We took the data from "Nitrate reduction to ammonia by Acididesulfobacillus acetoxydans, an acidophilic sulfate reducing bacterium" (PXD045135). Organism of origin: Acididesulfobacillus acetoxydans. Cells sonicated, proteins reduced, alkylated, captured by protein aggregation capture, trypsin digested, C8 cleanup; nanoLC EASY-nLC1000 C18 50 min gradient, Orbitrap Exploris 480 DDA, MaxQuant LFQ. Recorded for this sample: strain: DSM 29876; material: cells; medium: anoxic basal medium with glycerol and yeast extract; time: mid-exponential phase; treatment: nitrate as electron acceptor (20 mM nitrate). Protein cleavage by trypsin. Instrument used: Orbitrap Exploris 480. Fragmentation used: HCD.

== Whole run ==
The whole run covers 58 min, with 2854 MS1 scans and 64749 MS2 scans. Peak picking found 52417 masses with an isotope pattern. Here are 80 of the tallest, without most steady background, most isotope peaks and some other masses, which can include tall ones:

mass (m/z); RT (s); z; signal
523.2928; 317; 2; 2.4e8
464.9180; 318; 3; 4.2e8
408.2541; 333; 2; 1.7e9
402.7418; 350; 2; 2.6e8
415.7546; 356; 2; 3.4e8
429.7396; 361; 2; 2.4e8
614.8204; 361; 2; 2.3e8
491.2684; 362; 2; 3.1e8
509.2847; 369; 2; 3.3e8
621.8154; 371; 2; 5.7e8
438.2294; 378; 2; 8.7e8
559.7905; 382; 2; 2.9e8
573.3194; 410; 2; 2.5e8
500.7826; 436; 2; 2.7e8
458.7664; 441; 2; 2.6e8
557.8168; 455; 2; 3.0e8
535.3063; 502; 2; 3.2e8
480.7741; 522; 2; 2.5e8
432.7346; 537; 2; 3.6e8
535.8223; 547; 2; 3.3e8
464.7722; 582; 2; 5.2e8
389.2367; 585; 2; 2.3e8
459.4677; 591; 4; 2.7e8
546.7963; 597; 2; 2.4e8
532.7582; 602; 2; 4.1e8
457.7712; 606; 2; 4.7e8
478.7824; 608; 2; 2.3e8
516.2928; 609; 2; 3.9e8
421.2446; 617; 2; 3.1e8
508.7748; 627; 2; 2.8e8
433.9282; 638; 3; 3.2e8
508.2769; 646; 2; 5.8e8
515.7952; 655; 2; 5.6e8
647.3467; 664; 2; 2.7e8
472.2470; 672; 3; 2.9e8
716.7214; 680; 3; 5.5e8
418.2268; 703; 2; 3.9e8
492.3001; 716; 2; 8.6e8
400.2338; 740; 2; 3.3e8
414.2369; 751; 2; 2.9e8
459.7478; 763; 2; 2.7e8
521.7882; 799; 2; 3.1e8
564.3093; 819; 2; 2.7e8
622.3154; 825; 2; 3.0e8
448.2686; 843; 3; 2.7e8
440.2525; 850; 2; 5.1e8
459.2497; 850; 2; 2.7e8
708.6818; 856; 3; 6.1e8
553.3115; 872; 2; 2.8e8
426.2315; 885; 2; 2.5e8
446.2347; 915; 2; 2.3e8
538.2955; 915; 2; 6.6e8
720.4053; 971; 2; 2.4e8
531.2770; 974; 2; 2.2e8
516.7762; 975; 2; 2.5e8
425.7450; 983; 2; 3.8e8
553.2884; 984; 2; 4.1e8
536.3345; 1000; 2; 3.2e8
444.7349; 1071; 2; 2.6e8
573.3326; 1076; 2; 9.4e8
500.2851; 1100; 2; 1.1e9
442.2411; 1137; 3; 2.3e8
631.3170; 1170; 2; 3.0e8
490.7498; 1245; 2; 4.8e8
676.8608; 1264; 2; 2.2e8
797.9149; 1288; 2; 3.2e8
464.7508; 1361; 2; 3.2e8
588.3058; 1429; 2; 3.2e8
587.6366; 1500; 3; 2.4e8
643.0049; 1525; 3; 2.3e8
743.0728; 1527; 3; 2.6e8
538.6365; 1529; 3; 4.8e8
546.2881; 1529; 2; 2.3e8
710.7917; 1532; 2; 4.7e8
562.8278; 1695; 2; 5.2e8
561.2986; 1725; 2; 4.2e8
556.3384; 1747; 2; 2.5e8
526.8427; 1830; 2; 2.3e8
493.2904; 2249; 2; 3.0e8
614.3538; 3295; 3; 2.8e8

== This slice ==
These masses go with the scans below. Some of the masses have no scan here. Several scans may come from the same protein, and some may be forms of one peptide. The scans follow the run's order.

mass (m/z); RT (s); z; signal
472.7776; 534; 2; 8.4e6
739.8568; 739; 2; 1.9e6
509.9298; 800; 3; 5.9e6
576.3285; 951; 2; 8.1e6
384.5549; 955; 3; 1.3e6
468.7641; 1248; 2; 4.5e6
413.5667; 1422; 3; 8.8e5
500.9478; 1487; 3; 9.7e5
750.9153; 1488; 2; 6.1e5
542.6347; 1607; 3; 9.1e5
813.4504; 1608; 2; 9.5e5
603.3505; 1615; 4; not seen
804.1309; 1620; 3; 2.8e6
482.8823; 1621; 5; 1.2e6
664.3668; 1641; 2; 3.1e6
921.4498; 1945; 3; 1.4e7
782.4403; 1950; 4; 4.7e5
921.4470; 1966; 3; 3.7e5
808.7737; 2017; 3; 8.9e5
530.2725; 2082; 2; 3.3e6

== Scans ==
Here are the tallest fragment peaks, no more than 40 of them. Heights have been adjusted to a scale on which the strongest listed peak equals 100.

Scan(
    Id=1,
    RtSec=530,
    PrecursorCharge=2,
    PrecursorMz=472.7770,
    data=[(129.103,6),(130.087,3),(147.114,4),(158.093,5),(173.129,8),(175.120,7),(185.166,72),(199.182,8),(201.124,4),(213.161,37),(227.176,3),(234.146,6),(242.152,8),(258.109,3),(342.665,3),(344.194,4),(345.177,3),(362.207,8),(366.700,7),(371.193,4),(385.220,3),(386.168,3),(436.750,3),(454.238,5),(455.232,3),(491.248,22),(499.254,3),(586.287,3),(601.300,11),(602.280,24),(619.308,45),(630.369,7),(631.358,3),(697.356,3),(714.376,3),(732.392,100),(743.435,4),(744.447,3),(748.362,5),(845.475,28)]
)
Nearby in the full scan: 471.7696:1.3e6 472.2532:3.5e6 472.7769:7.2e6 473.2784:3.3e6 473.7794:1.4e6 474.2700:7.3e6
Rank 1: VLIQEQSK (confidence 0.99)
Fragment matches:
147.11,y1
234.15,y2
362.21,y3
491.25,y4
619.31,y5
732.39,y6
366.70,y6++
845.48,y7
213.16,b2
129.10,y1-H2O
130.09,y1-NH3
344.19,y3-H2O
345.18,y3-NH3
601.30,y5-H2O
602.28,y5-NH3
714.38,y6-H2O
185.17,a2
199.18,int. LI-CO
227.18,int. LI
242.15,int. IQ
258.11,int. QE
371.19,int. IQE
386.17,int. QEQ
499.25,int. IQEQ

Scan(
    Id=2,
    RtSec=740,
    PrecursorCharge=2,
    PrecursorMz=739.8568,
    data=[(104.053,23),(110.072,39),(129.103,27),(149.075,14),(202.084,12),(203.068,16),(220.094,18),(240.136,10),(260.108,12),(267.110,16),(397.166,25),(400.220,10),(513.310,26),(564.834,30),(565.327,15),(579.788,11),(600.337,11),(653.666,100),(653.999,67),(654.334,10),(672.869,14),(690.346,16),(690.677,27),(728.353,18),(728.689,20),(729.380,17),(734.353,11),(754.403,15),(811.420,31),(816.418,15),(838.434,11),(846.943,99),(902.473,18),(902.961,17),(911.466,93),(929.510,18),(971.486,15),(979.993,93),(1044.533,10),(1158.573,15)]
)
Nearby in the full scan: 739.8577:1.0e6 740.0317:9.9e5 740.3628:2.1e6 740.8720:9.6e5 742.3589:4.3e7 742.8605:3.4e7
Rank 1: AAEKISESLNDTNS (confidence 0.99)
Fragment matches:
220.09,y2
400.22,b4
513.31,b5
600.34,b6
729.38,b7
816.42,b8
929.51,b9
1158.57,b11
579.79,b11++
202.08,y2-H2O
203.07,y2-NH3

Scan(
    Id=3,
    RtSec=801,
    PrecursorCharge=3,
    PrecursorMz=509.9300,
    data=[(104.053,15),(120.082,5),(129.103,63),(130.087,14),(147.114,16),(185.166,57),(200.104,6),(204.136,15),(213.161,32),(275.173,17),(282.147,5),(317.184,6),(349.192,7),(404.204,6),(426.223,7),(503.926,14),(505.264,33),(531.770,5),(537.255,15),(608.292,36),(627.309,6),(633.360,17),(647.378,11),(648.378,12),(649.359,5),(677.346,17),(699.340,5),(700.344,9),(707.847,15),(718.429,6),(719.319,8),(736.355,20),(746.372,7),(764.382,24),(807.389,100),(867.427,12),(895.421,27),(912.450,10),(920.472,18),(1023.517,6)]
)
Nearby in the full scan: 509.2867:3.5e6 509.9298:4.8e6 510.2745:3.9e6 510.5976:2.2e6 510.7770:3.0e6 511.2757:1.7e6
Rank 1: LMRFESMKTEAGK (confidence 0.99)
Fragment matches:
147.11,y1
204.14,y2
275.17,y3
505.26,y5
633.36,y6
317.18,y6++
426.22,y8++
707.85,y12++
677.35,b5
764.38,b6
895.42,b7
1023.52,b8
627.31,b10++
129.10,y1-H2O
130.09,y1-NH3
699.34,y12-NH3++
746.37,b6-H2O
867.43,a7
503.93,p-H2O+++
104.05,Imm-M
120.08,Imm-F
Probably mixed in: VLAQAGMMAK, charge 2, m/z 510.27; its peaks: b2 213.16, y3 349.19, y5 537.26, y6 608.29, y7 736.36, y8 807.39, y9 920.47

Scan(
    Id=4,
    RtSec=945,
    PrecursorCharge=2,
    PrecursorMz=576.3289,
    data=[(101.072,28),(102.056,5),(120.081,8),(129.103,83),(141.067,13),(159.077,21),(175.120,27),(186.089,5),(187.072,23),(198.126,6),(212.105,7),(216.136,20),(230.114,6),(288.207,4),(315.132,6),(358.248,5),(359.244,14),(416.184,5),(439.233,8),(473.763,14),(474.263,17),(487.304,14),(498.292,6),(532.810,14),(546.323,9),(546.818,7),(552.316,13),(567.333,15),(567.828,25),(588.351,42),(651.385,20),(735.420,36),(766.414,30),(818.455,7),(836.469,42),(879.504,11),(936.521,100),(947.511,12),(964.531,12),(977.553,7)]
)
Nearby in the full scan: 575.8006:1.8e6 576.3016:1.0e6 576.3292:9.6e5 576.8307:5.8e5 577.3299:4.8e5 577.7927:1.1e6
Rank 1: SKGLDVIYTR (confidence 0.99)
Fragment matches:
175.12,y1
439.23,y3
552.32,y4
651.39,y5
766.41,y6
879.50,y7
936.52,y8
532.81,y9++
216.14,b2
198.13,b2-H2O
Probably mixed in: GEQTFTQAIR, charge 2, m/z 575.80; its peaks: b2 187.07, y2 288.21, b3 315.13, y3 359.24, y4 487.30, y5 588.35, y6 735.42, y7 836.47, y8 964.53

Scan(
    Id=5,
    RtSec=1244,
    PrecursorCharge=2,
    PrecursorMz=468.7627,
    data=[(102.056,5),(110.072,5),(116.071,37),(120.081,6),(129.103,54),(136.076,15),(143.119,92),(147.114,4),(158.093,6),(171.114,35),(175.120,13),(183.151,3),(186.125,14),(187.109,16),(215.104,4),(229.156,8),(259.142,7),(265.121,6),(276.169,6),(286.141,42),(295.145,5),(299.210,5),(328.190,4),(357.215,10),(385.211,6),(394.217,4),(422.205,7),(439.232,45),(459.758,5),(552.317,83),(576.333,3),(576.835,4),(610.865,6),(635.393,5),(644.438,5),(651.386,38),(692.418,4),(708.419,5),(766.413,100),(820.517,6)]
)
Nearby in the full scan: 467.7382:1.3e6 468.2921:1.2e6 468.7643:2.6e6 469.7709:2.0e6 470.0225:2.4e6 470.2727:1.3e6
Compared with scan 4, this peptide measures about 215.13 Da lighter. Recurring here: scan 4's y1, y3, y4, y5 and y6.
Rank 1: GLDVIYTR (confidence 0.99)
Fragment matches:
175.12,y1
276.17,y2
439.23,y3
552.32,y4
651.39,y5
766.41,y6
171.11,b2
286.14,b3
385.21,b4
158.09,y1-NH3
259.14,y2-NH3
422.21,y3-NH3
143.12,a2
357.22,a4
459.76,p-H2O++
187.11,int. DV-CO
215.10,int. DV
265.12,int. YT
328.19,int. LDV
136.08,Imm-Y

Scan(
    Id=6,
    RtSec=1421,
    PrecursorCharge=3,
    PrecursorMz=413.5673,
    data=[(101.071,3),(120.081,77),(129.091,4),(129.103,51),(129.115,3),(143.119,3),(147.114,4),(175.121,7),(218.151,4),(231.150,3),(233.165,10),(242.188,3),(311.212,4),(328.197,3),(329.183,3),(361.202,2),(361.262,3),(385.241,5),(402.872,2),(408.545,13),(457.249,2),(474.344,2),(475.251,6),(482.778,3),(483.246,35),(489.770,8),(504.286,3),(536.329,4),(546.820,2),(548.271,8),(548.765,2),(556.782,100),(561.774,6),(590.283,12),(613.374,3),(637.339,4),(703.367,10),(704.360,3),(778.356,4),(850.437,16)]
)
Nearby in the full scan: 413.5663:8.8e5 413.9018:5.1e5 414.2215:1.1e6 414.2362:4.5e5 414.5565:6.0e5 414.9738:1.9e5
Rank 1: FLKFLDEQAK (confidence 0.99)
Fragment matches:
147.11,y1
218.15,y2
475.25,y4
590.28,y5
703.37,y6
850.44,y7
489.77,y8++
536.33,b4
129.10,y1-H2O
329.18,y3-NH3
457.25,y4-H2O
233.17,a2
361.26,a3
504.29,int. KFLD
101.07,Imm-Q
120.08,Imm-F

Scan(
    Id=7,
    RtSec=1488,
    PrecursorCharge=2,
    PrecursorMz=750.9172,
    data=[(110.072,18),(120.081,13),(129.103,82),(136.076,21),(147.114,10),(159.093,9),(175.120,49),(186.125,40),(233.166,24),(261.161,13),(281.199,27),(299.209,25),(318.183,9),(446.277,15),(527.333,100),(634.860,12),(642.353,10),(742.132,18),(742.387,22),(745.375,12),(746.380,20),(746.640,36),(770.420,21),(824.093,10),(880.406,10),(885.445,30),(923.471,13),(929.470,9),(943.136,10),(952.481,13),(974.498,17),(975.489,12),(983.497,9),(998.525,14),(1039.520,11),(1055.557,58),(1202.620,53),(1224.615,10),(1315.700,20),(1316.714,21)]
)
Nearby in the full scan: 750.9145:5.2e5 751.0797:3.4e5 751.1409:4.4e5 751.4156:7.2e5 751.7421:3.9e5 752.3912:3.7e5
Rank 1: GKLFGLDQDPAAIR (confidence 0.99)
Fragment matches:
175.12,y1
527.33,y5
642.35,y6
770.42,y7
885.45,y8
998.53,y9
1055.56,y10
1202.62,y11
1315.70,y12
186.13,b2
299.21,b3
446.28,b4
974.50,b9
281.20,b3-H2O
233.17,int. LF-CO
261.16,int. LF
318.18,int. LFG
120.08,Imm-F
1316.71,y12 isotope

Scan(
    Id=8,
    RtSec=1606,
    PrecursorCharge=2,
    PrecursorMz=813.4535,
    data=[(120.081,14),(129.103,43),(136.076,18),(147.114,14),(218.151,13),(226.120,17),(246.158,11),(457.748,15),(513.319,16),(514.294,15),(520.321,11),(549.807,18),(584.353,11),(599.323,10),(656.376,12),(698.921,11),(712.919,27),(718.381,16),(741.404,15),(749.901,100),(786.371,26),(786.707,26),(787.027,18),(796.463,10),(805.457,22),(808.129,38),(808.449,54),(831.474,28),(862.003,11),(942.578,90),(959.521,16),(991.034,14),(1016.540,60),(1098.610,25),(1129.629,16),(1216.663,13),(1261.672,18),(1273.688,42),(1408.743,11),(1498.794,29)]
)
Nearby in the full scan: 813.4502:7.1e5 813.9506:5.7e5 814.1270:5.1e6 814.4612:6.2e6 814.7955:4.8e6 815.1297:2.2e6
Rank 1: RLGQYPQAIAYFAK (confidence 0.90)
Fragment matches:
147.11,y1
218.15,y2
599.32,y5
457.75,b8++
514.29,b9++
1098.61,b10
549.81,b10++
1261.67,b11
1408.74,b12
129.10,y1-H2O
120.08,Imm-F
136.08,Imm-Y
Probably mixed in: KRLDSLTKPQGSLGQLEEIATR, charge 3, m/z 814.13; its peaks: b4 513.32, y6 718.38, b8 942.58, y8 959.52, y9 1016.54, y10 1129.63, y11 1216.66, y12 1273.69, y14 1498.79

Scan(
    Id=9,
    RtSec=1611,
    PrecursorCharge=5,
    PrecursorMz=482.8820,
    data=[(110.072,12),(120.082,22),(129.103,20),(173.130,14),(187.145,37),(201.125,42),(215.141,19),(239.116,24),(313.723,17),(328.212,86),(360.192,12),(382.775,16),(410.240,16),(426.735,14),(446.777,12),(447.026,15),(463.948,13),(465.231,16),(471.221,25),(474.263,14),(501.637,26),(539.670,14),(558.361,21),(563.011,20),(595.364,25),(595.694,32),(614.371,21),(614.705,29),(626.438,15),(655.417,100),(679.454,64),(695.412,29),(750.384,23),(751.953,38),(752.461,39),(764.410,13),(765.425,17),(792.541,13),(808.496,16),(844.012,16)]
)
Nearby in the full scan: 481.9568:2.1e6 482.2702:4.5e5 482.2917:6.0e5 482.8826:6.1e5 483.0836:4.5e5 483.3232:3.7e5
Rank 1: DLNQVGPAILEINRNHPLIKR (confidence 0.90)
Fragment matches:
626.44,y5
313.72,y5++
695.41,y11++
463.95,y11+++
751.95,y12++
501.64,y12+++
808.50,y13++
844.01,y14++
563.01,y14+++
595.36,y15+++
614.37,y16+++
471.22,b4
201.13,a2
110.07,Imm-H
595.69,y15+++ isotope
614.71,y16+++ isotope
752.46,y12++ isotope
Probably mixed in: IGKLPIGIPGGVVVK, charge 3, m/z 482.99; its peaks: y6 558.36, y7 655.42, b7 679.45, b8 792.54

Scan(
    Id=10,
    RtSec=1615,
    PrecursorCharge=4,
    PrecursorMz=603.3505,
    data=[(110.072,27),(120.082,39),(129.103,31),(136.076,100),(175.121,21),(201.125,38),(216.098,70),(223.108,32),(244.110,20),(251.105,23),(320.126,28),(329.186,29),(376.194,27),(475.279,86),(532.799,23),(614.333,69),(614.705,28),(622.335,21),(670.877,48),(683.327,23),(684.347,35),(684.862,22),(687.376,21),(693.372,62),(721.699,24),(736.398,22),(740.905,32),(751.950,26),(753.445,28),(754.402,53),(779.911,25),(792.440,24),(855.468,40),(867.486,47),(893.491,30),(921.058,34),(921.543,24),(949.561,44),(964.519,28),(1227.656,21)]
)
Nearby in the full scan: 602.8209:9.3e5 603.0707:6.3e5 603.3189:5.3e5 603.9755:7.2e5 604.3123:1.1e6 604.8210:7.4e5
Rank 1: DLNQVGPAILEINRNHPLIKR (confidence 0.60)
Fragment matches:
175.12,y1
751.95,y12++
921.06,y16++
201.13,a2
110.07,Imm-H
Probably mixed in: GWATVAAFQTR, charge 2, m/z 604.32; its peaks: b2 244.11, y5 622.34, y6 693.37, y7 792.44, y9 964.52

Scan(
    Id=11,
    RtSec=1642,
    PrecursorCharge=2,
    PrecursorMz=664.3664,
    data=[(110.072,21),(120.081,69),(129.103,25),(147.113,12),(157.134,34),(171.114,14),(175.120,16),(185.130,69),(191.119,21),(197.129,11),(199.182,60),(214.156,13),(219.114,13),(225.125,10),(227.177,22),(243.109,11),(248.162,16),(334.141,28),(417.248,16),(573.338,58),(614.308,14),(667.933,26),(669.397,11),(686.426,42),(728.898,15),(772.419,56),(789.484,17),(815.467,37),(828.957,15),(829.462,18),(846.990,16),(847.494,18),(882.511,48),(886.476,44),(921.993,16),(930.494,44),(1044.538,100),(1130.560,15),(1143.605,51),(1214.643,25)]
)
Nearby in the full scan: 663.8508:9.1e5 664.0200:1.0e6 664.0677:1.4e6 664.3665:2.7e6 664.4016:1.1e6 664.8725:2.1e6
Rank 1: IAVNDELGVLER (confidence 0.99)
Fragment matches:
175.12,y1
417.25,y3
573.34,y5
686.43,y6
815.47,y7
930.49,y8
1044.54,y9
1143.61,y10
1214.64,y11
185.13,b2
669.40,y6-NH3
157.13,a2
171.11,int. AV

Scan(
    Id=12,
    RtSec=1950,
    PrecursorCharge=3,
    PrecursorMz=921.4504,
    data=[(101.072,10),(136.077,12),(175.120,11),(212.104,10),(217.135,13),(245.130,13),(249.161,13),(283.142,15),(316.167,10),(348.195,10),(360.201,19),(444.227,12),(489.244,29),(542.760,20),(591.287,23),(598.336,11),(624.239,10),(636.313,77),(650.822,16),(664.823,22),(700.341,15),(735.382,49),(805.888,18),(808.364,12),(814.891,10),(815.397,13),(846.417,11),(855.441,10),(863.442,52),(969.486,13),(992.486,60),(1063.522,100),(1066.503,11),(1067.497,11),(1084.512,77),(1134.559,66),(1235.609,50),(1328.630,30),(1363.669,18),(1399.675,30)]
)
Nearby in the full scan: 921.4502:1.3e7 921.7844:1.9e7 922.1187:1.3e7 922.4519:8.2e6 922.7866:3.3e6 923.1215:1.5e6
Rank 1: LYALHEQNDPFAQTAAEQVFENAR (confidence 0.99)
Fragment matches:
175.12,y1
360.20,y3
489.24,y4
636.31,y5
735.38,y6
863.44,y7
992.49,y8
1063.52,y9
1134.56,y10
1235.61,y11
1363.67,y12
348.20,b3
598.34,b5
855.44,b7
969.49,b8
1084.51,b9
542.76,b9++
591.29,b10++
1328.63,b11
664.82,b11++
1399.68,b12
700.34,b12++
814.89,b14++
846.42,y7-NH3
1066.50,b9-H2O
805.89,b14-H2O++
249.16,a2
217.14,int. PF-CO
245.13,int. PF
316.17,int. PFA
444.23,int. PFAQ
101.07,Imm-Q
136.08,Imm-Y
815.40,b14++ isotope
1067.50,b9-H2O isotope

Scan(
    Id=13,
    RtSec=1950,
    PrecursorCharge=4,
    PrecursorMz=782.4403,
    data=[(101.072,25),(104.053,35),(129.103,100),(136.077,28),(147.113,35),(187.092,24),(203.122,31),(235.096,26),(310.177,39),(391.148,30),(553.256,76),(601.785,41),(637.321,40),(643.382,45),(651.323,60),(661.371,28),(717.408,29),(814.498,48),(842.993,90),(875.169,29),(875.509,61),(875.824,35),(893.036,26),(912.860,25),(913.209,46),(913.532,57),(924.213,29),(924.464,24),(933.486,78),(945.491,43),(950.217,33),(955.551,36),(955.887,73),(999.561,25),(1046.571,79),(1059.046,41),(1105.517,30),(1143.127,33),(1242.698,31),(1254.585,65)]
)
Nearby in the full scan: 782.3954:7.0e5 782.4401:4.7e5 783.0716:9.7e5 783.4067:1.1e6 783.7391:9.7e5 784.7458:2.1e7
Rank 1: MMQLVNRDLNQVGPAILEINRNHPLIK (confidence 0.60)
Fragment matches:
147.11,y1
814.50,y14++
842.99,y15++
875.17,y23+++
912.86,y24+++
955.55,y25+++
391.15,b3
129.10,y1-H2O
235.10,a2
101.07,Imm-Q
104.05,Imm-M
875.51,y23+++ isotope
955.89,y25+++ isotope
Probably mixed in: MVNIAMHGHNPVLSEMVVAAAR, charge 3, m/z 783.07; its peaks: y7 717.41, y9 933.49, y10 1046.57, y12 1242.70

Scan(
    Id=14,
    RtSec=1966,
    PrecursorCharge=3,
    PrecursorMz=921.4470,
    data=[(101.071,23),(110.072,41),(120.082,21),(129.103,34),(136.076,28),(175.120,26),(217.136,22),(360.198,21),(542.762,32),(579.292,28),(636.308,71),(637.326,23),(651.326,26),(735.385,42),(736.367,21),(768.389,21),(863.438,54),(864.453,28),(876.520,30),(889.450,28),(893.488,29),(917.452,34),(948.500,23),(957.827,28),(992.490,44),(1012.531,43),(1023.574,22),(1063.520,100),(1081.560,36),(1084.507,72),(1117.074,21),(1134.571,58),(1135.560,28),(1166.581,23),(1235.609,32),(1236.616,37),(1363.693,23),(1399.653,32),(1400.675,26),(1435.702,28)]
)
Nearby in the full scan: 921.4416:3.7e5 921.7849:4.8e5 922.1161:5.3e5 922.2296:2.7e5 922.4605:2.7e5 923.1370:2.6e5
The same precursor as scan 12 and at about the same time. Recurring here: that scan's y3, y5, y6, y7, y8, y9, y10 and y11.
Rank 1: LYALHEQNDPFAQTAAEQVFENAR (confidence 0.90)
Fragment matches:
175.12,y1
360.20,y3
636.31,y5
735.39,y6
863.44,y7
992.49,y8
1063.52,y9
1134.57,y10
1235.61,y11
1084.51,b9
542.76,b9++
1399.65,b12
101.07,Imm-Q
110.07,Imm-H
120.08,Imm-F
136.08,Imm-Y
1236.62,y11 isotope

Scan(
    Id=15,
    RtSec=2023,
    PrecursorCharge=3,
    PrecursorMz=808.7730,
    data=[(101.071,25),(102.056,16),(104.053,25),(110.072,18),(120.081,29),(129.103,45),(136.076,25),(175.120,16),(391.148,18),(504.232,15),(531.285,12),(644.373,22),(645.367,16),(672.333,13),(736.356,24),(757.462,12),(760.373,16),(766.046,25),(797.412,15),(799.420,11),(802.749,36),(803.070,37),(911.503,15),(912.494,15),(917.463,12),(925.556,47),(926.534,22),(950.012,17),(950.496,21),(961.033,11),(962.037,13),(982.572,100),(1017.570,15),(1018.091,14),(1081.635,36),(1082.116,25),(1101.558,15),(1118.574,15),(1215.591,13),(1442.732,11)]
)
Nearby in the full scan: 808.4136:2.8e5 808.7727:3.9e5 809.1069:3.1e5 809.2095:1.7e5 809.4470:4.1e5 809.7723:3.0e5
Rank 1: MMQLVNRDLNQVGPAILEINR (confidence 0.99)
Fragment matches:
175.12,y1
531.29,y4
644.37,y5
757.46,y6
925.56,y8
982.57,y9
1081.64,y10
911.50,y16++
961.03,y17++
1017.57,y18++
391.15,b3
504.23,b4
1101.56,b9
1215.59,b10
672.33,b11++
1442.73,b12
802.75,p-H2O+++
101.07,Imm-Q
102.06,Imm-E
104.05,Imm-M

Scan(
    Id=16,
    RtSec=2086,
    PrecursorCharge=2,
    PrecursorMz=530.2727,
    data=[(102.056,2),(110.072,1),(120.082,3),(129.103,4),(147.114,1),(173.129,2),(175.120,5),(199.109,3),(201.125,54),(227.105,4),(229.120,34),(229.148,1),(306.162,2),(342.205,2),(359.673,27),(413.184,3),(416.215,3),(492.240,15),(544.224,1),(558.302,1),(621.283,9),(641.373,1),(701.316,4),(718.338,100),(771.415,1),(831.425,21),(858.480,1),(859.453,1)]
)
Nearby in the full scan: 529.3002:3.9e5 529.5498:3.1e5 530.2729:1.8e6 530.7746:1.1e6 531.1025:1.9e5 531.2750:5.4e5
Rank 1: DILPEWMR (confidence 0.99)
Fragment matches:
175.12,y1
306.16,y2
492.24,y3
621.28,y4
718.34,y5
359.67,y5++
831.43,y6
416.22,y6++
229.12,b2
342.21,b3
701.32,y5-NH3
201.13,a2
199.11,int. PE-CO
227.11,int. PE
413.18,int. PEW
544.22,int. PEWM
102.06,Imm-E

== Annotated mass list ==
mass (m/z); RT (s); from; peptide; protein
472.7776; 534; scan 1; VLIQEQSK; htpG
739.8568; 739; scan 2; AAEKISESLNDTNS; rsmH
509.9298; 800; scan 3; LMRFESMKTEAGK; htpG
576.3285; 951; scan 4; SKGLDVIYTR; htpG
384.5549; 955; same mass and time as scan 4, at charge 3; SKGLDVIYTR; htpG
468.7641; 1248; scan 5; GLDVIYTR; htpG
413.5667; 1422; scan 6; FLKFLDEQAK; htpG
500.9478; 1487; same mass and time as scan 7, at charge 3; GKLFGLDQDPAAIR; rsmH
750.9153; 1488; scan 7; GKLFGLDQDPAAIR; rsmH
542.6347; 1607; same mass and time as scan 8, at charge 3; RLGQYPQAIAYFAK; Tetratricopeptide tpr 2 repeat protein (A0A8S0WWI7)
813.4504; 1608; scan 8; RLGQYPQAIAYFAK; Tetratricopeptide tpr 2 repeat protein (A0A8S0WWI7)
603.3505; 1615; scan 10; DLNQVGPAILEINRNHPLIKR (uncertain); htpG, if the peptide is right
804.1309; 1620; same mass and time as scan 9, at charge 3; DLNQVGPAILEINRNHPLIKR; htpG
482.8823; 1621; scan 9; DLNQVGPAILEINRNHPLIKR; htpG
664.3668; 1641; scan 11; IAVNDELGVLER; rsmH
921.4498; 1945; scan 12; LYALHEQNDPFAQTAAEQVFENAR; htpG
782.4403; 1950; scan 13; MMQLVNRDLNQVGPAILEINRNHPLIK (uncertain); htpG, if the peptide is right
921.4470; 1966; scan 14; LYALHEQNDPFAQTAAEQVFENAR; htpG
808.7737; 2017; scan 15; MMQLVNRDLNQVGPAILEINR; htpG
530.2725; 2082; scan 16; DILPEWMR; htpG

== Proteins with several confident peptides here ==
- Scans 1, 3, 4, 5, 6, 9, 12, 14, 15 and 16: 9 peptides of Chaperone protein HtpG (htpG, A0A8S0XBU3). These scans cover residues 291-306, 343-352, 386-398, 438-447 and 539-590 of its 615 residues. Scans 10 and 13 may belong here too.
- Scans 2, 7 and 11: 3 peptides of Ribosomal RNA small subunit methyltransferase H (rsmH, A0A8S0XCW9). These scans cover residues 112-125, 276-287 and 371-384 of its 384 residues.